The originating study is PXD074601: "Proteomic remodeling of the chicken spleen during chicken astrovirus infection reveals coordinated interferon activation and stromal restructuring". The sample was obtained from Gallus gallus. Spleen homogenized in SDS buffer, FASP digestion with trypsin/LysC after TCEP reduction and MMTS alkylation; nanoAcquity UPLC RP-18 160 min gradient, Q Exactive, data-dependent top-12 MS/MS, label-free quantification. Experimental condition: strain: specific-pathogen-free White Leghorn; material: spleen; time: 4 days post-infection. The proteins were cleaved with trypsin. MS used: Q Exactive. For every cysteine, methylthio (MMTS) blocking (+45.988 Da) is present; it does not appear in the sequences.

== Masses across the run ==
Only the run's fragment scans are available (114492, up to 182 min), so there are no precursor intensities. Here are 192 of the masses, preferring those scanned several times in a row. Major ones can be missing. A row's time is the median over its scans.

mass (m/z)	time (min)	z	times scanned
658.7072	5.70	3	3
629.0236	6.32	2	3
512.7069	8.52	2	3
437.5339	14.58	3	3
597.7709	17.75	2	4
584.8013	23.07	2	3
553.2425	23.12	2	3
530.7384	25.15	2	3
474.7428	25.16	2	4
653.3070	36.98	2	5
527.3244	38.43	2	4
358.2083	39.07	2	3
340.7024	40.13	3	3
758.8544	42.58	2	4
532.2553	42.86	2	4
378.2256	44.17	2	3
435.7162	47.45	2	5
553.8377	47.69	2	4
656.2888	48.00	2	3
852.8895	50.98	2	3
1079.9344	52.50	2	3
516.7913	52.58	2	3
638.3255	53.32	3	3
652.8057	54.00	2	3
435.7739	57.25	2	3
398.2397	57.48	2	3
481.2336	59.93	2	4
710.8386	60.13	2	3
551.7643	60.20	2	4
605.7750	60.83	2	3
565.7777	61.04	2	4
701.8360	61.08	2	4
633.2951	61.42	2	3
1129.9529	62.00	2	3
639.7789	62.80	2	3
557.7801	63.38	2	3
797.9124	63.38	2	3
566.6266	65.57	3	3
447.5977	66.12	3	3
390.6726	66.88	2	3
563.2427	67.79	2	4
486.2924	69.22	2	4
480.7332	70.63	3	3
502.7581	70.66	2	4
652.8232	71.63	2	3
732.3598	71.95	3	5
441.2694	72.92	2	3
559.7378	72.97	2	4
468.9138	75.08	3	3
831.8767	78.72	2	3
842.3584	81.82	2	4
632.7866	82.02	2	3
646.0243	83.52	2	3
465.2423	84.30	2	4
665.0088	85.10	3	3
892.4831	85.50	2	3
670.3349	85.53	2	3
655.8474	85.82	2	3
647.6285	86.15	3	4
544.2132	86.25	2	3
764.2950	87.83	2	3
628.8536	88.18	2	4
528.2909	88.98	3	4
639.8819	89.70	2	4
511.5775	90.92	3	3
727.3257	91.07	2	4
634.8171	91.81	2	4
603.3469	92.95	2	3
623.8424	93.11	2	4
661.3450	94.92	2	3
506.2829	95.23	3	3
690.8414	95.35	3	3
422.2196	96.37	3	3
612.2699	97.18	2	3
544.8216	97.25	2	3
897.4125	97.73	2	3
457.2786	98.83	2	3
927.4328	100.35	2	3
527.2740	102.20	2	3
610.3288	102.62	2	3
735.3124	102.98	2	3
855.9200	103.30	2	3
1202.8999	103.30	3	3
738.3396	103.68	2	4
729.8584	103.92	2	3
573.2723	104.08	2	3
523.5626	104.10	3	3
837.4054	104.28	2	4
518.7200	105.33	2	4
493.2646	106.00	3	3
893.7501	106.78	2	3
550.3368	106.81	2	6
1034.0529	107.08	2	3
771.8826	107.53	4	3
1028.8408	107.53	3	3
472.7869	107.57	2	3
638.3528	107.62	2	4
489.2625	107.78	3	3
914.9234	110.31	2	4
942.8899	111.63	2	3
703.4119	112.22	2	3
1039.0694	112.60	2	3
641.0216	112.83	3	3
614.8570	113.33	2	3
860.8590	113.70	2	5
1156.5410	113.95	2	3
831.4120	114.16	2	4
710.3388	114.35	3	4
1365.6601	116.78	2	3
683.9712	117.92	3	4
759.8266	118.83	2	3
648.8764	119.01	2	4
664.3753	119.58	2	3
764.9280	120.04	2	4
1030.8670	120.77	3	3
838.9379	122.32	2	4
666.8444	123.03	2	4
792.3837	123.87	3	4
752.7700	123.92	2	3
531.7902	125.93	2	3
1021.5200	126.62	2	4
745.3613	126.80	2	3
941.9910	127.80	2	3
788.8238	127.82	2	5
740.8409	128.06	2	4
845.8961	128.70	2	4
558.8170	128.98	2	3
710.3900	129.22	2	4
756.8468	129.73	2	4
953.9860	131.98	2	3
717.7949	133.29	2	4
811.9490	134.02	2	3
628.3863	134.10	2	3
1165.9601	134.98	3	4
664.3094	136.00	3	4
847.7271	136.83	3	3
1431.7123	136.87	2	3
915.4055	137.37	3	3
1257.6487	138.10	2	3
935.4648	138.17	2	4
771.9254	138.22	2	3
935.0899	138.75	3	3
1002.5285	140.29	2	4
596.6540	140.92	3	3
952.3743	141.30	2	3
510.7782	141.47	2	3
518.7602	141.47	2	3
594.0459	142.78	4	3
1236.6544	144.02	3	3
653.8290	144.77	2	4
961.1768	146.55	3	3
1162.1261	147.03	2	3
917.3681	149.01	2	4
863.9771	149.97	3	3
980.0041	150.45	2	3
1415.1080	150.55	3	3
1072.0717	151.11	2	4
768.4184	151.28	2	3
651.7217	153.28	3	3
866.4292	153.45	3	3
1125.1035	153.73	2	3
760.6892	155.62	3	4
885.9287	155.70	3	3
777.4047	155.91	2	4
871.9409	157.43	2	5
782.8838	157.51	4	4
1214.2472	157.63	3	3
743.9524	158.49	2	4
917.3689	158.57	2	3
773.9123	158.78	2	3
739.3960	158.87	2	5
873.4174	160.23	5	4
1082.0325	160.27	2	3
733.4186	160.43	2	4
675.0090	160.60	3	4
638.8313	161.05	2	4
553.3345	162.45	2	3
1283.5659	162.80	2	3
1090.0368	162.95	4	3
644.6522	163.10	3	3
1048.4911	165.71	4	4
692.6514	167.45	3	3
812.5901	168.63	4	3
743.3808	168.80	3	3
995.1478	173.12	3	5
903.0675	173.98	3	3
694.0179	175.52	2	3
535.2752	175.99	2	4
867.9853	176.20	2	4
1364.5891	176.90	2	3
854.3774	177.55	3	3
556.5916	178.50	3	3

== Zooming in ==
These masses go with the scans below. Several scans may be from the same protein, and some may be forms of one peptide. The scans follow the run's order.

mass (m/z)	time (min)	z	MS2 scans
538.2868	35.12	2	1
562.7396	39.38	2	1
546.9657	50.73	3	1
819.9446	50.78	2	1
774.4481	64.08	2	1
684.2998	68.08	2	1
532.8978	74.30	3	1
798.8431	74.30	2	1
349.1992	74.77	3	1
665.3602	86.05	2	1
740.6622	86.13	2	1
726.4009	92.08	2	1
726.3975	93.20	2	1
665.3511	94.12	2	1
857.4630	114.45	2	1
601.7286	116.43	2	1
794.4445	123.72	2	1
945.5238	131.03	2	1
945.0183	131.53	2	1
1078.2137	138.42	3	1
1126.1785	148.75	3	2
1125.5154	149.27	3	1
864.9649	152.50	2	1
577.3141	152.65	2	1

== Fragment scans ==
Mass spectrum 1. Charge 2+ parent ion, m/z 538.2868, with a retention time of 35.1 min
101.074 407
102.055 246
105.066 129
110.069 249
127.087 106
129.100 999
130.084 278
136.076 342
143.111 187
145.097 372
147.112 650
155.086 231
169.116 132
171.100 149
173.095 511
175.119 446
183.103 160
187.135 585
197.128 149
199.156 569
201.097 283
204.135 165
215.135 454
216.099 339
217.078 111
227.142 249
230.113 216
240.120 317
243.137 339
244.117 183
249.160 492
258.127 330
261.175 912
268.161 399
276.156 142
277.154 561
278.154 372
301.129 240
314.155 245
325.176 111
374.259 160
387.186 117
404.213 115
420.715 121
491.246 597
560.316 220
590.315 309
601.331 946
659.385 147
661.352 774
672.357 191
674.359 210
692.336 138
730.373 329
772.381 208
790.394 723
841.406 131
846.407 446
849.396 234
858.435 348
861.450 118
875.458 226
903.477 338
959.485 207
Candidate peptides:
1. ATLEAVSQEK	99%
Source protein: Medium-chain acyl-CoA ligase ACSF2, mitochondrial (ACSF2, A0A8V1AJQ5)
What each peak is: y1 (147.112) | y2 (276.156) | y3 (404.213) | y4 (491.246) | y5 (590.315) | y6 (661.352) | y7 (790.394) | y8 (903.477) | b7 (672.357) | y1-NH3 (130.084) | y3-NH3 (387.186) | y7-H2O (772.381) | a2 (145.097) | immonium E (102.055)
Probable co-eluting peptide: LTQEPESIR/2 at m/z 536.79, with y1 (175.119) | y5 (601.331) | y6 (730.373) | y7 (858.435) | y8 (959.485)

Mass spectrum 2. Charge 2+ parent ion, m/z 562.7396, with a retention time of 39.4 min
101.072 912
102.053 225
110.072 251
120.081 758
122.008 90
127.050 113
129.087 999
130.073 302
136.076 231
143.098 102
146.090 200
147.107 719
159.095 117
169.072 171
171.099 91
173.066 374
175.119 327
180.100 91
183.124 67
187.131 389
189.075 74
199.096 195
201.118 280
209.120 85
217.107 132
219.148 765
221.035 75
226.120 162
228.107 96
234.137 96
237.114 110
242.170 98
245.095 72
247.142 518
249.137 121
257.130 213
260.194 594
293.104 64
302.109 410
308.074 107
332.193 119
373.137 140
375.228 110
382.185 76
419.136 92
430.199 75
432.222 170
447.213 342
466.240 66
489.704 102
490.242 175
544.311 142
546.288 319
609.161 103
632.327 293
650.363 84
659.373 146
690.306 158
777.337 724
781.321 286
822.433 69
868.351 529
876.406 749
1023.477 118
Candidate peptides:
1. AGQSCAADDIK	99%
Source protein: Medium-chain acyl-CoA ligase ACSF2, mitochondrial (ACSF2, A0A8V1AJQ5)
What each peak is: y2 (260.194) | y3 (375.228) | y4 (490.242) | y6 (632.327) | y7 (781.321) | y8 (868.351) | y9-H2O^2+ (489.704) | a2 (101.072)

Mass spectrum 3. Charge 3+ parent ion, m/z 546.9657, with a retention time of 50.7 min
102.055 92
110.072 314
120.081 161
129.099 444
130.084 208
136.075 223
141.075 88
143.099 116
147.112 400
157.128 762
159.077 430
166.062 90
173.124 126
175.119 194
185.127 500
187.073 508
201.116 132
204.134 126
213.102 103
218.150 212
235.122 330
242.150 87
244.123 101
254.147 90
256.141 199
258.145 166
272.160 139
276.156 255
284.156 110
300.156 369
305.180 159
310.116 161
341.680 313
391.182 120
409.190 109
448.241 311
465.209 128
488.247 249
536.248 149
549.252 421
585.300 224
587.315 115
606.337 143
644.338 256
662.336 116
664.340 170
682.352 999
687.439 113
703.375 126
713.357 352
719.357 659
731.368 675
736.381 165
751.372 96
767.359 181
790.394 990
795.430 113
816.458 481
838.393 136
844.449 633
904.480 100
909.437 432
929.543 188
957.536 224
Candidate peptides:
1. RTETVGSILPHTEAK	99%
Source protein: Medium-chain acyl-CoA ligase ACSF2, mitochondrial (ACSF2, A0A8V1AJQ5)
What each peak is: y1 (147.112) | y2 (218.150) | y4 (448.241) | y5 (585.300) | y6 (682.352) | y6^2+ (341.680) | y7 (795.430) | b4 (488.247) | b5 (587.315) | b6 (644.338) | b7 (731.368) | b8 (844.449) | b9 (957.536) | y1-NH3 (130.084) | y6-H2O (664.340) | b7-H2O (713.357) | a7 (703.375) | a8 (816.458) | a9 (929.543) | TVG internal (258.145) | PHTE internal (465.209) | PHTEA internal (536.248) | immonium E (102.055) | immonium H (110.072)

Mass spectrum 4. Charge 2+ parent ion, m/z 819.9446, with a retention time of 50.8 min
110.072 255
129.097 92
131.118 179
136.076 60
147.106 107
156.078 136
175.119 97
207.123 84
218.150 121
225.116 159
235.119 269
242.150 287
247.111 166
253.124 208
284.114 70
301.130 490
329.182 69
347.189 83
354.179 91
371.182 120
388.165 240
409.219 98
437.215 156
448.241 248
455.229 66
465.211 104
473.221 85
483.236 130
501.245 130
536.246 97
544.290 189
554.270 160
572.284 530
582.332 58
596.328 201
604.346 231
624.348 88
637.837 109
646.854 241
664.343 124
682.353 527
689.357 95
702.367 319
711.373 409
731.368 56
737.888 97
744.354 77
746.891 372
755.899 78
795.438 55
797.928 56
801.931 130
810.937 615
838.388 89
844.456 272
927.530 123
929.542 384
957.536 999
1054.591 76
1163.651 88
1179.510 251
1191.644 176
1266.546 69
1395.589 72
The same neutral mass as scan 3, at another charge and at about the same time. Recurring here: that scan's b7, b8, b9, y2, y4, y6 and y7.
Candidate peptides:
1. RTETVGSILPHTEAK	99%
Source protein: Medium-chain acyl-CoA ligase ACSF2, mitochondrial (ACSF2, A0A8V1AJQ5)
What each peak is: y2 (218.150) | y3 (347.189) | y4 (448.241) | y6 (682.353) | y7 (795.438) | b7 (731.368) | b8 (844.456) | b9 (957.536) | b10 (1054.591) | b11 (1191.644) | b11^2+ (596.328) | b12^2+ (646.854) | b13^2+ (711.373) | b14^2+ (746.891) | y3-H2O (329.182) | y6-H2O (664.343) | b13-H2O^2+ (702.367) | b14-H2O^2+ (737.888) | a9 (929.542) | a11 (1163.651) | prec-H2O^2+ (810.937) | PH-CO internal (207.123) | PH internal (235.119) | PHTE internal (465.211) | PHTEA internal (536.246) | immonium H (110.072)

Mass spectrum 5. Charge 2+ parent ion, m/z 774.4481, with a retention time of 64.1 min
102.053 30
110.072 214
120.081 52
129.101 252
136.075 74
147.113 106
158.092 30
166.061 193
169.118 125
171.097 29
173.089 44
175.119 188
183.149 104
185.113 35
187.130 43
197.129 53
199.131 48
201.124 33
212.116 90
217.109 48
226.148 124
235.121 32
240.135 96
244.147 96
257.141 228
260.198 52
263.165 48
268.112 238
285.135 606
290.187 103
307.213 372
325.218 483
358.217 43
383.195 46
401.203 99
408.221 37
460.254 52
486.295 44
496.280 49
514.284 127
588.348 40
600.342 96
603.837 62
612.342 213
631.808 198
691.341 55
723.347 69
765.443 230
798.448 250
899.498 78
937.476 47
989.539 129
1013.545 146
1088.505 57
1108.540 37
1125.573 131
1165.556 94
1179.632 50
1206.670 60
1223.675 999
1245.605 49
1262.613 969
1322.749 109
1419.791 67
Candidate peptides:
1. KPVPLNTPGELQVR	99%
Source protein: Medium-chain acyl-CoA ligase ACSF2, mitochondrial (ACSF2, A0A8V1AJQ5)
What each peak is: y1 (175.119) | y7 (798.448) | y8 (899.498) | y9 (1013.545) | y11 (1223.675) | y11^2+ (612.342) | y12 (1322.749) | y13 (1419.791) | b3 (325.218) | y1-NH3 (158.092) | y11-NH3 (1206.670) | y11-NH3^2+ (603.837) | b3-H2O (307.213) | prec-H2O^2+ (765.443)

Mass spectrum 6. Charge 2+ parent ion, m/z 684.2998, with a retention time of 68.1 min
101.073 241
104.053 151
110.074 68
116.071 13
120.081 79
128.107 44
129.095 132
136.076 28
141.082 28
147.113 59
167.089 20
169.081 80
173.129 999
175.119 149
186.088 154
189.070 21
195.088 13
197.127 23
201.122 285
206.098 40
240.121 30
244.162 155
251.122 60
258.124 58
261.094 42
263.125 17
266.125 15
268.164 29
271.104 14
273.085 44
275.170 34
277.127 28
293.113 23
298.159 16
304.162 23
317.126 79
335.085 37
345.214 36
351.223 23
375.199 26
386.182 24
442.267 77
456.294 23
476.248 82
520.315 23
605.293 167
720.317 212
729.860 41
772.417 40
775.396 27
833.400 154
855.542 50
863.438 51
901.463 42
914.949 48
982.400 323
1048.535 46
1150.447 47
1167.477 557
Candidate peptides:
1. TVGQCLDETAER	99%
Source protein: Medium-chain acyl-CoA ligase ACSF2, mitochondrial (ACSF2, A0A8V1AJQ5)
What each peak is: y1 (175.119) | y2 (304.162) | y3 (375.199) | y4 (476.248) | y5 (605.293) | y6 (720.317) | y7 (833.400) | y8 (982.400) | y10 (1167.477) | b2 (201.122) | y10-NH3 (1150.447) | a2 (173.129) | GQ internal (186.088) | GQC internal (335.085) | immonium Q (101.073)
Probable co-eluting peptide: MGQFEDVSQVPK/2 at m/z 682.83, with y1 (147.113) | b2 (189.070) | b3 (317.126) | y7 (772.417) | y8 (901.463) | y9 (1048.535)

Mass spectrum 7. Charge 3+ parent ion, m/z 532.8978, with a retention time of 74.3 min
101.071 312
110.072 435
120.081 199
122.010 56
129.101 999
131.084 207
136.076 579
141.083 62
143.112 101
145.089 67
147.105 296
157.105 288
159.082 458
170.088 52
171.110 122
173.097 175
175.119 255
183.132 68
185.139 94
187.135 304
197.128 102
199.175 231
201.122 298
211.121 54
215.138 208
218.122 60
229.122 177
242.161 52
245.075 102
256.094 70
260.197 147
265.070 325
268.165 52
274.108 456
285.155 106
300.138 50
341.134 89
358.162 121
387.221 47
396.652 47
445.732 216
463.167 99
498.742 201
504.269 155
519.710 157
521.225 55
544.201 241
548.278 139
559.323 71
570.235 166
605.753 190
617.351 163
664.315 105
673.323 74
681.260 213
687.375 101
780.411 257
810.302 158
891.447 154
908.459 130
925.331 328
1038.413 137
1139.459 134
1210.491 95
Candidate peptides:
1. TGDIATLDEHGYCR	99%
Source protein: Medium-chain acyl-CoA ligase ACSF2, mitochondrial (ACSF2, A0A8V1AJQ5)
What each peak is: y1 (175.119) | y4 (544.201) | y5 (681.260) | y5^2+ (341.134) | y6 (810.302) | y7 (925.331) | y7^2+ (463.167) | y8 (1038.413) | y8^2+ (519.710) | y9 (1139.459) | y9^2+ (570.235) | y10 (1210.491) | y10^2+ (605.753) | y6-H2O^2+ (396.652) | b3-H2O (256.094) | a2 (131.084) | LDE internal (358.162) | immonium H (110.072) | immonium Y (136.076)

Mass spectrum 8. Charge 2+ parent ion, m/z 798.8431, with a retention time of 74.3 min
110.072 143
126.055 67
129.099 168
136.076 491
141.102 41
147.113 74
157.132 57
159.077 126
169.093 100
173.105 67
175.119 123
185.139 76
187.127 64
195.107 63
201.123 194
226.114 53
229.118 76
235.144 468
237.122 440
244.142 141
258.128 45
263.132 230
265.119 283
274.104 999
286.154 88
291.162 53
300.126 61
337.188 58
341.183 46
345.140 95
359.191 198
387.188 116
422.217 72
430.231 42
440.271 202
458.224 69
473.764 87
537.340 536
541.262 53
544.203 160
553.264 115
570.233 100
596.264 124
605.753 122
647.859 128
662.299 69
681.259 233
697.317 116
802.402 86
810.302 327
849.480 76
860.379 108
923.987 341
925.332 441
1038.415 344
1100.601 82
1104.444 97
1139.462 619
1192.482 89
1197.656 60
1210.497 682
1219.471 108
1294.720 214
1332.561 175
Same neutral mass as scan 7, at another charge and at about the same time. Shared peaks include that scan's y5, y6, y7, y8, y9, y9^2+, y10 and y10^2+.
Candidate peptides:
1. TGDIATLDEHGYCR	99%
Source protein: Medium-chain acyl-CoA ligase ACSF2, mitochondrial (ACSF2, A0A8V1AJQ5)
What each peak is: y1 (175.119) | y4 (544.203) | y5 (681.259) | y6 (810.302) | y7 (925.332) | y8 (1038.415) | y9 (1139.462) | y9^2+ (570.233) | y10 (1210.497) | y10^2+ (605.753) | y11^2+ (662.299) | b2 (159.077) | b3 (274.104) | b4 (387.188) | b5 (458.224) | y10-H2O (1192.482) | b6-H2O (541.262) | a4 (359.191) | a5 (430.231) | DI-CO internal (201.123) | DI internal (229.118) | immonium H (110.072) | immonium Y (136.076)

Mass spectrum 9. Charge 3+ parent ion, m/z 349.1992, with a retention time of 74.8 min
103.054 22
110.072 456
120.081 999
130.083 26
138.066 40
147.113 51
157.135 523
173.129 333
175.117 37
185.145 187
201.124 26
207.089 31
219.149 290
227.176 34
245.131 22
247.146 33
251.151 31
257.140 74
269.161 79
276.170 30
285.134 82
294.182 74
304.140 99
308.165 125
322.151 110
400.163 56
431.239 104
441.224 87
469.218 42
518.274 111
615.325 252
Candidate peptides:
1. ALVFPSHFK	99%
Source protein: Medium-chain acyl-CoA ligase ACSF2, mitochondrial (ACSF2, A0A8V1AJQ5)
What each peak is: y1 (147.113) | y2 (294.182) | y3 (431.239) | y4 (518.274) | y5 (615.325) | y5^2+ (308.165) | y2-H2O (276.170) | a2 (157.135) | VF-CO internal (219.149) | VF internal (247.146) | HF-CO internal (257.140) | HF internal (285.134) | PSH-H2O internal (304.140) | PSH internal (322.151) | FPSH internal (469.218) | immonium H (110.072) | immonium F (120.081)

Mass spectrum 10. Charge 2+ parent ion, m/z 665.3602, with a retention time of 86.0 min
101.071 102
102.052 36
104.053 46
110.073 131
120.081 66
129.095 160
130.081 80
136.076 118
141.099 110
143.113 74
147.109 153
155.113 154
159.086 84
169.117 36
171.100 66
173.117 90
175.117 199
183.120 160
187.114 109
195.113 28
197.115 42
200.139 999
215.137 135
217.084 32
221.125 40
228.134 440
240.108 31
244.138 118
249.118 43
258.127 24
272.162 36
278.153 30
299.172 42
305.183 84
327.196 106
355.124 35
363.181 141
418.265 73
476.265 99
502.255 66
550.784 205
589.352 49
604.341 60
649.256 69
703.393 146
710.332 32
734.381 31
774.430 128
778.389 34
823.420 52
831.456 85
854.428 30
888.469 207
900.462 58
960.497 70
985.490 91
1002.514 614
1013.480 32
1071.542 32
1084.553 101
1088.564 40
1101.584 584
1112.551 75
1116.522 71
Candidate peptides:
1. NIVNNANLIGMR selected as M+1	99%
Source protein: Medium-chain acyl-CoA ligase ACSF2, mitochondrial (ACSF2, A0A8V1AJQ5)
What each peak is: y1 (175.117) | y3 (363.181) | y4 (476.265) | y5 (589.352) | y6 (703.393) | y7 (774.430) | y8 (888.469) | y9 (1002.514) | y10 (1101.584) | b2 (228.134) | y9-NH3 (985.490) | y10-NH3 (1084.553) | a2 (200.139) | ANL internal (299.172) | immonium M (104.053)

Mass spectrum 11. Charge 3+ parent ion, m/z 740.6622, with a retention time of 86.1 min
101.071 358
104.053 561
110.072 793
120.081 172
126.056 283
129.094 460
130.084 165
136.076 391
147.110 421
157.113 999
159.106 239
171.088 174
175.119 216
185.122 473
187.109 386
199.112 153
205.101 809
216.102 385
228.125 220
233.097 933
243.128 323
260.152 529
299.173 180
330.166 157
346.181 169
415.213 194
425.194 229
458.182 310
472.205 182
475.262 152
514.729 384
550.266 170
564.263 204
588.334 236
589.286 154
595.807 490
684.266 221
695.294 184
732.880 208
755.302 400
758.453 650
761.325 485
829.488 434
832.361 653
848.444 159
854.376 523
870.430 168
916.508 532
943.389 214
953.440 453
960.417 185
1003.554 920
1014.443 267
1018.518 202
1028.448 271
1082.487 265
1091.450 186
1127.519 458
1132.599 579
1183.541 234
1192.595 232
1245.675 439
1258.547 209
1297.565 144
Candidate peptides:
1. LPGTFHMDEVMQAGDSSHMK selected as M+2	90%
Source protein: Medium-chain acyl-CoA ligase ACSF2, mitochondrial (ACSF2, A0A8V1AJQ5)
What each peak is: y1 (147.110) | y3 (415.213) | y5 (589.286) | y7 (761.325) | y8 (832.361) | y9 (960.417) | y10 (1091.450) | b9 (1028.448) | b9^2+ (514.729) | b10 (1127.519) | b10^2+ (564.263) | b11 (1258.547) | y1-NH3 (130.084) | y9-NH3 (943.389) | y9-NH3^2+ (472.205) | immonium Q (101.071) | immonium M (104.053) | immonium H (110.072) | immonium F (120.081)

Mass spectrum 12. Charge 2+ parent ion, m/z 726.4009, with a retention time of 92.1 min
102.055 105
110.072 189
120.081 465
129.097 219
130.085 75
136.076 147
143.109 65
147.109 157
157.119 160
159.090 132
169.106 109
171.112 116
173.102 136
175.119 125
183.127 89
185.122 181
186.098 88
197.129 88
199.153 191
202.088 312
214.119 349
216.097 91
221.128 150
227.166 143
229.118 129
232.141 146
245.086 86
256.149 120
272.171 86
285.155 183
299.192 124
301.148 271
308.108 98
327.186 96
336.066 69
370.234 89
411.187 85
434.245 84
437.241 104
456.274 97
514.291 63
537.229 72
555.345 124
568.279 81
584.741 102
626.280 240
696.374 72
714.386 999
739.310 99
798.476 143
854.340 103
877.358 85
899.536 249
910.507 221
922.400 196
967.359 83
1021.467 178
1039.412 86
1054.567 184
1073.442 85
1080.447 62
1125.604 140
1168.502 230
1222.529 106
Candidate peptides:
1. GGVIAGSPVPPEIMK	90%
Source protein: Medium-chain acyl-CoA ligase ACSF2, mitochondrial (ACSF2, A0A8V1AJQ5)
What each peak is: y6 (714.386) | y8 (910.507) | y10 (1054.567) | y11 (1125.604) | b3 (214.119) | y1-NH3 (130.085) | y6-H2O (696.374) | AGS internal (216.097) | PPEI internal (437.241) | PPEIM internal (568.279) | immonium E (102.055)

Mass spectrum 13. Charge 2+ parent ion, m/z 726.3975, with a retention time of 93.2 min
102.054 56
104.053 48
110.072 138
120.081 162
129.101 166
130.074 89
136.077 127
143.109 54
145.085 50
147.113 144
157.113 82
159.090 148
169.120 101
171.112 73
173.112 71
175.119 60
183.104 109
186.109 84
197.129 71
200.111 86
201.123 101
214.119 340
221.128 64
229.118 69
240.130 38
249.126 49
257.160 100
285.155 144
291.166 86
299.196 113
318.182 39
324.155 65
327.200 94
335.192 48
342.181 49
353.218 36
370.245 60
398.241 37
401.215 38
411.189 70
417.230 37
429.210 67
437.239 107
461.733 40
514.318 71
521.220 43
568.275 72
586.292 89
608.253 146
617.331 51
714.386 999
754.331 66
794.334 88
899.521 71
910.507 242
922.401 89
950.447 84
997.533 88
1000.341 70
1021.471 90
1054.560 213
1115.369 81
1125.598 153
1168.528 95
Same precursor as scan 12. The peaks in common include scan 12's b3, y6, y8, y10 and y11.
Candidate peptides:
1. GGVIAGSPVPPEIMK	99%
Source protein: Medium-chain acyl-CoA ligase ACSF2, mitochondrial (ACSF2, A0A8V1AJQ5)
What each peak is: y1 (147.113) | y5 (617.331) | y6 (714.386) | y8 (910.507) | y9 (997.533) | y10 (1054.560) | y11 (1125.598) | b3 (214.119) | b4 (327.200) | b5 (398.241) | y1-H2O (129.101) | a5 (370.245) | PPE internal (324.155) | PPEI internal (437.239) | immonium E (102.054) | immonium M (104.053)

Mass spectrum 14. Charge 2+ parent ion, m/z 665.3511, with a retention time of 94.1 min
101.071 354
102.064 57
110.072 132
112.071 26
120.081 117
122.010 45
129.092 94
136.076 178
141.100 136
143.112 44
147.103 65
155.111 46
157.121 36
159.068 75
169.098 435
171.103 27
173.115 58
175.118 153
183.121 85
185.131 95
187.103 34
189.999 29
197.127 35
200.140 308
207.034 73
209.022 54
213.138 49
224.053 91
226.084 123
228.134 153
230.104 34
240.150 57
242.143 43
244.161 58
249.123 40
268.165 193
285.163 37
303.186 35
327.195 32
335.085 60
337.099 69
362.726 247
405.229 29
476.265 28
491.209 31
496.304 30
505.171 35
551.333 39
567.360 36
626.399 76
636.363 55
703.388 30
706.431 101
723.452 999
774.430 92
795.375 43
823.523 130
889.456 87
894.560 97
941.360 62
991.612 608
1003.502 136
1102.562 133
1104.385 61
Candidate peptides:
1. NIVNN[Deamidated]ANLIGMR	90%
Source protein: Medium-chain acyl-CoA ligase ACSF2, mitochondrial (ACSF2, A0A8V1AJQ5)
What each peak is: y1 (175.118) | y4 (476.265) | y6 (703.388) | y7 (774.430) | y8 (889.456) | y9 (1003.502) | y10 (1102.562) | b2 (228.134) | a2 (200.140)

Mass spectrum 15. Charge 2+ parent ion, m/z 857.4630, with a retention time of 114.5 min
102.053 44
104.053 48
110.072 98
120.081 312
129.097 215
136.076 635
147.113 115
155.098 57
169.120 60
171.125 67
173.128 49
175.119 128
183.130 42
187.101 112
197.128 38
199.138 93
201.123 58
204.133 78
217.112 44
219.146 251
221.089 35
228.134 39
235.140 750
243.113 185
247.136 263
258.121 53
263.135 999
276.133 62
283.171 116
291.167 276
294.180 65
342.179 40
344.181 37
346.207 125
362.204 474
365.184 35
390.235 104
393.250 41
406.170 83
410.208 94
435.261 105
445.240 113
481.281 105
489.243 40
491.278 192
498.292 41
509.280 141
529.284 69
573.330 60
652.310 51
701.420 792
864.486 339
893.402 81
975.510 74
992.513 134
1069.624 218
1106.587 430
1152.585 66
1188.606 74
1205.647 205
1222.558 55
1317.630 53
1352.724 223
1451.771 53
Candidate peptides:
1. YVVFVNQYPLTVSGK	99%
Source protein: Medium-chain acyl-CoA ligase ACSF2, mitochondrial (ACSF2, A0A8V1AJQ5)
What each peak is: y1 (147.113) | y2 (204.133) | y3 (291.167) | y4 (390.235) | y5 (491.278) | y7 (701.420) | y8 (864.486) | y10 (1106.587) | y11 (1205.647) | y12 (1352.724) | y13 (1451.771) | b2 (263.135) | b3 (362.204) | b4 (509.280) | y9-NH3 (975.510) | y11-NH3 (1188.606) | a2 (235.140) | a4 (481.281) | TV-CO internal (173.128) | TV internal (201.123) | VNQ internal (342.179) | NQY internal (406.170) | FVNQ internal (489.243) | PLTVS internal (498.292) | immonium F (120.081) | immonium Y (136.076)

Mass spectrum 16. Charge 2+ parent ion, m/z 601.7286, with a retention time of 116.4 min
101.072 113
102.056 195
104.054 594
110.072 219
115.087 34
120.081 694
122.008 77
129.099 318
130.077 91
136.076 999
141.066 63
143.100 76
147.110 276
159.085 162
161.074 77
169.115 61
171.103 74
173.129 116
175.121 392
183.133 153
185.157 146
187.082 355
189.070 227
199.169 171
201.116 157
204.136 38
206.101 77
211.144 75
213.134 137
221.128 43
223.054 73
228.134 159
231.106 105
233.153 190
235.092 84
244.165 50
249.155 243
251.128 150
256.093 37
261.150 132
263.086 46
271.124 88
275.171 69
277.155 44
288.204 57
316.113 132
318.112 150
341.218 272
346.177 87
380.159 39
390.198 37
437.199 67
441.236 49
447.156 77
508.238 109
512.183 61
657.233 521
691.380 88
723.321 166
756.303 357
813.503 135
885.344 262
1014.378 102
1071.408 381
Candidate peptides:
1. MGEEVCACIR	99%
Source protein: Medium-chain acyl-CoA ligase ACSF2, mitochondrial (ACSF2, A0A8V1AJQ5)
What each peak is: y1 (175.121) | y2 (288.204) | y3 (437.199) | y4 (508.238) | y5 (657.233) | y6 (756.303) | y7 (885.344) | y8 (1014.378) | y9 (1071.408) | b2 (189.070) | b3 (318.112) | b4 (447.156) | a2 (161.074) | GEE internal (316.113) | immonium E (102.056) | immonium M (104.054)

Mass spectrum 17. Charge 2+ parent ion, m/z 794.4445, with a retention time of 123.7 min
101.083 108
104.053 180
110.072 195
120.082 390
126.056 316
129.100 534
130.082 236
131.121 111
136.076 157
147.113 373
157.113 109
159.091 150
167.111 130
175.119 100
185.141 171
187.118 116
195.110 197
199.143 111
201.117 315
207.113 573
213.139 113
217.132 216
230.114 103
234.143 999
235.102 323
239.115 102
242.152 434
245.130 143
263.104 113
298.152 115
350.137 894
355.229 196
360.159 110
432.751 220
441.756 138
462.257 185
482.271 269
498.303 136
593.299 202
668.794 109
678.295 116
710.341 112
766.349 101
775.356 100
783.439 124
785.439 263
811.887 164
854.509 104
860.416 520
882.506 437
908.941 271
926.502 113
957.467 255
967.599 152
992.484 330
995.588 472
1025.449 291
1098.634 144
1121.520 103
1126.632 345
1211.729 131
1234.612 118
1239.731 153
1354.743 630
Candidate peptides:
1. RLPDLSTVIMLDSK	99%
Source protein: Medium-chain acyl-CoA ligase ACSF2, mitochondrial (ACSF2, A0A8V1AJQ5)
What each peak is: y1 (147.113) | y2 (234.143) | y4 (462.257) | y5 (593.299) | b4 (482.271) | b7 (783.439) | b8 (882.506) | b8^2+ (441.756) | b9 (995.588) | b9^2+ (498.303) | b10 (1126.632) | b11 (1239.731) | b12 (1354.743) | b8-H2O^2+ (432.751) | a8 (854.509) | a9 (967.599) | a10 (1098.634) | a11 (1211.729) | prec-H2O^2+ (785.439) | MLD internal (360.159) | immonium M (104.053)

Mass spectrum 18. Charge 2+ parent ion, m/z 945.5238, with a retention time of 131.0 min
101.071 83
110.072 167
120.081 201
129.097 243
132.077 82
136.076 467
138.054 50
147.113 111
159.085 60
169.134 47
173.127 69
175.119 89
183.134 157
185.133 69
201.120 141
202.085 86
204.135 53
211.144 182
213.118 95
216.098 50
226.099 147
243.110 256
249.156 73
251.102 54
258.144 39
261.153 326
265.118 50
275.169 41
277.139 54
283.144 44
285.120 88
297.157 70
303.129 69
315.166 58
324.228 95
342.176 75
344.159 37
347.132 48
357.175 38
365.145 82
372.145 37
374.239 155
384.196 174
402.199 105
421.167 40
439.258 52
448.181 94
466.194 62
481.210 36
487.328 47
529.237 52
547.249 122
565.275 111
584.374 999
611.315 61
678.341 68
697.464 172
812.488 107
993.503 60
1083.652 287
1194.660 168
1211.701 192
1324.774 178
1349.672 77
Candidate peptides:
1. VTNSYIQGTLDIPLINK selected as M+1	99%
Source protein: Medium-chain acyl-CoA ligase ACSF2, mitochondrial (ACSF2, A0A8V1AJQ5)
What each peak is: y1 (147.113) | y2 (261.153) | y3 (374.239) | y4 (487.328) | y5 (584.374) | y6 (697.464) | y7 (812.488) | y10 (1083.652) | y11 (1211.701) | y12 (1324.774) | b2 (201.120) | b3 (315.166) | b4 (402.199) | b6 (678.341) | y11-NH3 (1194.660) | b3-H2O (297.157) | b5-H2O (547.249) | a2 (173.127) | IP internal (211.144) | TN internal (216.098) | SY internal (251.102) | TNS-H2O internal (285.120) | TNS internal (303.129) | IPL internal (324.228) | NSY-H2O internal (347.132) | NSY internal (365.145) | LDIP internal (439.258) | TNSY internal (466.194) | immonium Q (101.071) | immonium Y (136.076)

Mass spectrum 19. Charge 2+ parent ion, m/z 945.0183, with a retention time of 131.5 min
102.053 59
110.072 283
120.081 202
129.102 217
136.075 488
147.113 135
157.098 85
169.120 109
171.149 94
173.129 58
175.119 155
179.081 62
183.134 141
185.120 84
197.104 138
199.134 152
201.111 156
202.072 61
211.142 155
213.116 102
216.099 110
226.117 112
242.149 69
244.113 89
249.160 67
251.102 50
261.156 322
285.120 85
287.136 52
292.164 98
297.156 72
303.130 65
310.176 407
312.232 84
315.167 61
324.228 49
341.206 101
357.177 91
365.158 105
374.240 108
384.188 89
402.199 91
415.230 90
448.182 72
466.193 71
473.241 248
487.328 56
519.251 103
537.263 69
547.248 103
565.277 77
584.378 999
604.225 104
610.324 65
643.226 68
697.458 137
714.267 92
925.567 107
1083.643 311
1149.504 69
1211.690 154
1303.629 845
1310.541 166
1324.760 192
Candidate peptides:
1. VTNSYIQGTLDIPLINK	99%
Source protein: Medium-chain acyl-CoA ligase ACSF2, mitochondrial (ACSF2, A0A8V1AJQ5)
What each peak is: y1 (147.113) | y2 (261.156) | y3 (374.240) | y4 (487.328) | y5 (584.378) | y6 (697.458) | y8 (925.567) | y10 (1083.643) | y11 (1211.690) | b3 (315.167) | b4 (402.199) | y1-H2O (129.102) | b3-H2O (297.156) | b4-H2O (384.188) | b5-H2O (547.248) | a2 (173.129) | TNS-H2O internal (285.120) | QGT internal (287.136) | TNS internal (303.130) | IPL internal (324.228) | TNSY internal (466.193) | immonium Y (136.075)

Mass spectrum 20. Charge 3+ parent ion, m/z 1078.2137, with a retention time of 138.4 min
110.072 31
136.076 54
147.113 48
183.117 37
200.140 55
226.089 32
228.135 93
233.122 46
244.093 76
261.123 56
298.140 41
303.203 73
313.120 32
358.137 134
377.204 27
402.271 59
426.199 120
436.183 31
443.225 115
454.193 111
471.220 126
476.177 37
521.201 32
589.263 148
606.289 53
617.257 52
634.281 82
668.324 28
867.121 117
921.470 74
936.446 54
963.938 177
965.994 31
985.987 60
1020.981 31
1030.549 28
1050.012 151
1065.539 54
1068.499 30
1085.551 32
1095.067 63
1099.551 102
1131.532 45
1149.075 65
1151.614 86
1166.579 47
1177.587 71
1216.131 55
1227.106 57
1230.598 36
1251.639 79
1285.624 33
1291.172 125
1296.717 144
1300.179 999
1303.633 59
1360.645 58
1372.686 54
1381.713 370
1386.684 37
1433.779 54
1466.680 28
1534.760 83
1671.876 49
Candidate peptides:
1. GGENIYPAEIEQFLHTHPNVEEVQVVGVK	99%
Source protein: Medium-chain acyl-CoA ligase ACSF2, mitochondrial (ACSF2, A0A8V1AJQ5)
What each peak is: y1 (147.113) | y3 (303.203) | y4 (402.271) | y12 (1296.717) | y13 (1433.779) | y15 (1671.876) | y18^2+ (1030.549) | y19^2+ (1095.067) | y20^2+ (1151.614) | y21^2+ (1216.131) | y23^2+ (1300.179) | y24^2+ (1381.713) | b3 (244.093) | b4 (358.137) | b5 (471.220) | b6 (634.281) | y23-H2O^2+ (1291.172) | b5-NH3 (454.193) | b6-NH3 (617.257) | b28-H2O^2+ (1534.760) | a5 (443.225) | a6 (606.289) | NI-CO internal (200.140) | NI internal (228.135) | YP internal (261.123) | PAE internal (298.140) | PAEIEQ internal (668.324) | immonium H (110.072) | immonium Y (136.076)

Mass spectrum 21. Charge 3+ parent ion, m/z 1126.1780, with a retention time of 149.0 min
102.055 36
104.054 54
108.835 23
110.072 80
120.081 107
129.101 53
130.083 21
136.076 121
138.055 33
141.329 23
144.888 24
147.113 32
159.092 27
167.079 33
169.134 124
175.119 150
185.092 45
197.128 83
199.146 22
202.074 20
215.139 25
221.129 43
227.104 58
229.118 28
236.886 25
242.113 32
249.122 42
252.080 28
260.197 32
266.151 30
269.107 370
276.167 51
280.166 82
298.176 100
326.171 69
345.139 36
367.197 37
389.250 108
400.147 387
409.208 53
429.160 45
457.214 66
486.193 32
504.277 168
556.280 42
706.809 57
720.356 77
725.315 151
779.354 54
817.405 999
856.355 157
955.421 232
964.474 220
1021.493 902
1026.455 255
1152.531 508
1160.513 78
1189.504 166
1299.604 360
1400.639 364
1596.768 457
Candidate peptides:
1. MHMPEVMVAYGTTENSPVTFMGFPTDDITR selected as M+2	90%
2. MHMPEVMVAYGTTEN[Deamidated]SPVTFMGFPTDDITR selected as M+1	10%
The 1 Da shift has two readings: isotope or deamidation.
Source protein: Medium-chain acyl-CoA ligase ACSF2, mitochondrial (ACSF2, A0A8V1AJQ5)
What each peak is for the first candidate: y1 (175.119) | y2 (276.167) | y3 (389.250) | y4 (504.277) | y6 (720.356) | y7 (817.405) | y7^2+ (409.208) | y8 (964.474) | y9 (1021.493) | y10 (1152.531) | y11 (1299.604) | y12 (1400.639) | y14 (1596.768) | b2 (269.107) | b3 (400.147) | b6 (725.315) | b7 (856.355) | b8 (955.421) | b9 (1026.455) | PV-CO internal (169.134) | SP internal (185.092) | PV internal (197.128) | IT internal (215.139) | TF-CO internal (221.129) | PE internal (227.104) | EV internal (229.118) | TF internal (249.122) | PVT-H2O internal (280.166) | PVT internal (298.176) | PEV internal (326.171) | TEN internal (345.139) | PTDD internal (429.160) | MPEV internal (457.214) | PEVMV internal (556.280) | immonium E (102.055) | immonium M (104.054) | immonium H (110.072) | immonium F (120.081) | immonium Y (136.076)

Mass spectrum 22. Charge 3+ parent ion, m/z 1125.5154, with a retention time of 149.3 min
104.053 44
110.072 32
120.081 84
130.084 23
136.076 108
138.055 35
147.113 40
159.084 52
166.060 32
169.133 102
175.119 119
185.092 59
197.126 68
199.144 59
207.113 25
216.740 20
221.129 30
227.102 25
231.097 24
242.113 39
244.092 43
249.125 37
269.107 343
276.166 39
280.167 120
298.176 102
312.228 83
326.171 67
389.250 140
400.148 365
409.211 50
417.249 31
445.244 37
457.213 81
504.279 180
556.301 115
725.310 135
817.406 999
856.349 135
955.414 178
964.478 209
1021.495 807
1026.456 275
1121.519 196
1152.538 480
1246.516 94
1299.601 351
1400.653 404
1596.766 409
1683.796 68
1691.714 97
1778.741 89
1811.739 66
Candidate peptides:
1. MHMPEVMVAYGTTENSPVTFMGFPTDDITR	99%
Source protein: Medium-chain acyl-CoA ligase ACSF2, mitochondrial (ACSF2, A0A8V1AJQ5)
What each peak is: y1 (175.119) | y2 (276.166) | y3 (389.250) | y4 (504.279) | y7 (817.406) | y7^2+ (409.211) | y8 (964.478) | y9 (1021.495) | y10 (1152.538) | y11 (1299.601) | y12 (1400.653) | y14 (1596.766) | y15 (1683.796) | b2 (269.107) | b3 (400.148) | b6 (725.310) | b7 (856.349) | b8 (955.414) | b9 (1026.456) | b15 (1691.714) | b16 (1778.741) | PV-CO internal (169.133) | SP internal (185.092) | PV internal (197.126) | TF-CO internal (221.129) | PE internal (227.102) | TE internal (231.097) | EN internal (244.092) | TF internal (249.125) | PVT-H2O internal (280.167) | PVT internal (298.176) | PEV internal (326.171) | PVTF internal (445.244) | MPEV internal (457.213) | immonium M (104.053) | immonium H (110.072) | immonium F (120.081) | immonium Y (136.076)

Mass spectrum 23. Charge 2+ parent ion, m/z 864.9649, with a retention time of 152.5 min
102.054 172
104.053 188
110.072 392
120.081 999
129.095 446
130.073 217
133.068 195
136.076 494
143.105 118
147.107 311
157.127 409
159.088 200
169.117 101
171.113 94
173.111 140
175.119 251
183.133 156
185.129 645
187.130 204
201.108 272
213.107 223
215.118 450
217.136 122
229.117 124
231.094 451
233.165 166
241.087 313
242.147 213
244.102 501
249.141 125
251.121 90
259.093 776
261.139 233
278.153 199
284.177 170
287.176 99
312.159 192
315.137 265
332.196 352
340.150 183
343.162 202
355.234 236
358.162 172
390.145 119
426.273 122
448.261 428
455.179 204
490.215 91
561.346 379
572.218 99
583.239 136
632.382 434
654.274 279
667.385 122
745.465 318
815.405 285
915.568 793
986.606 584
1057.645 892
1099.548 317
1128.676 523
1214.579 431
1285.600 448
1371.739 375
Candidate peptides:
1. EEVDQAAAGLLALGLMK	99%
Source protein: Medium-chain acyl-CoA ligase ACSF2, mitochondrial (ACSF2, A0A8V1AJQ5)
What each peak is: y2 (278.153) | y4 (448.261) | y5 (561.346) | y6 (632.382) | y7 (745.465) | y9 (915.568) | y10 (986.606) | y11 (1057.645) | y12 (1128.676) | b2 (259.093) | b3 (358.162) | b3-H2O (340.150) | b4-H2O (455.179) | b5-H2O (583.239) | b6-H2O (654.274) | a1 (102.054) | a2 (231.094) | VDQ internal (343.162) | AGLL internal (355.234) | immonium M (104.053)

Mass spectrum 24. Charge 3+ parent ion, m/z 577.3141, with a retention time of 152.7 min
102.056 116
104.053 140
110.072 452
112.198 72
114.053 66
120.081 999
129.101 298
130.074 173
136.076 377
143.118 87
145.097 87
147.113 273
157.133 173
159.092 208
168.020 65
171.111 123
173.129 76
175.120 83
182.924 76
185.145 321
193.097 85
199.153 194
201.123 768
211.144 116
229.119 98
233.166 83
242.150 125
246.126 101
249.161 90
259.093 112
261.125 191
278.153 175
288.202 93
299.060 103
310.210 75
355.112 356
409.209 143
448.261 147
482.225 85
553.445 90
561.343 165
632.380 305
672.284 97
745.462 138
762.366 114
Candidate peptides:
1. EEVDQAAAGLLALGLMK selected as M+1	99%
Source protein: Medium-chain acyl-CoA ligase ACSF2, mitochondrial (ACSF2, A0A8V1AJQ5)
What each peak is: y1 (147.113) | y2 (278.153) | y4 (448.261) | y5 (561.343) | y6 (632.380) | y7 (745.462) | b2 (259.093) | b6 (672.284) | y1-H2O (129.101) | y2-NH3 (261.125) | a1 (102.056) | AGL internal (242.150) | immonium M (104.053)

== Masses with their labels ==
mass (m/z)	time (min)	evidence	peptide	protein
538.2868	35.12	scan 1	ATLEAVSQEK	ACSF2
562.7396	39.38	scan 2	AGQSCAADDIK	ACSF2
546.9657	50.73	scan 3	RTETVGSILPHTEAK	ACSF2
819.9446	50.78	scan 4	RTETVGSILPHTEAK	ACSF2
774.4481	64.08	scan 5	KPVPLNTPGELQVR	ACSF2
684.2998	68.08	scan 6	TVGQCLDETAER	ACSF2
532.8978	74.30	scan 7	TGDIATLDEHGYCR	ACSF2
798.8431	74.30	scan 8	TGDIATLDEHGYCR	ACSF2
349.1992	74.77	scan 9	ALVFPSHFK	ACSF2
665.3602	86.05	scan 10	NIVNNANLIGMR selected as M+1	ACSF2
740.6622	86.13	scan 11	LPGTFHMDEVMQAGDSSHMK selected as M+2	ACSF2
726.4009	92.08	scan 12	GGVIAGSPVPPEIMK	ACSF2
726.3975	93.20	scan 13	GGVIAGSPVPPEIMK	ACSF2
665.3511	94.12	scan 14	NIVNN[Deamidated]ANLIGMR	ACSF2
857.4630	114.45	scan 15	YVVFVNQYPLTVSGK	ACSF2
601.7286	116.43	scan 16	MGEEVCACIR	ACSF2
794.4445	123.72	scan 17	RLPDLSTVIMLDSK	ACSF2
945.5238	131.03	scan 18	VTNSYIQGTLDIPLINK selected as M+1	ACSF2
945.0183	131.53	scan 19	VTNSYIQGTLDIPLINK	ACSF2
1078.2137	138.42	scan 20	GGENIYPAEIEQFLHTHPNVEEVQVVGVK	ACSF2
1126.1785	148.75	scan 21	MHMPEVMVAYGTTENSPVTFMGFPTDDITR selected as M+2	ACSF2
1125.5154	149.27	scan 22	MHMPEVMVAYGTTENSPVTFMGFPTDDITR	ACSF2
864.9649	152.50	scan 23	EEVDQAAAGLLALGLMK	ACSF2
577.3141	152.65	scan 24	EEVDQAAAGLLALGLMK selected as M+1	ACSF2

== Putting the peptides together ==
- Scans 1, 2, 3, 4, 5, 6, 7, 8, 9, 10, 11, 12, 13, 14, 15, 16, 17, 18, 19, 20, 21, 22, 23 and 24: 17 peptides of Medium-chain acyl-CoA ligase ACSF2, mitochondrial (ACSF2, A0A8V1AJQ5). These scans cover residues 247-275, 298-314, 365-373, 400-433, 469-480, 527-536, 566-580, 586-630, 638-651, 678-691, 703-731, 735-744, 747-757 and 772-786 of its 802 residues.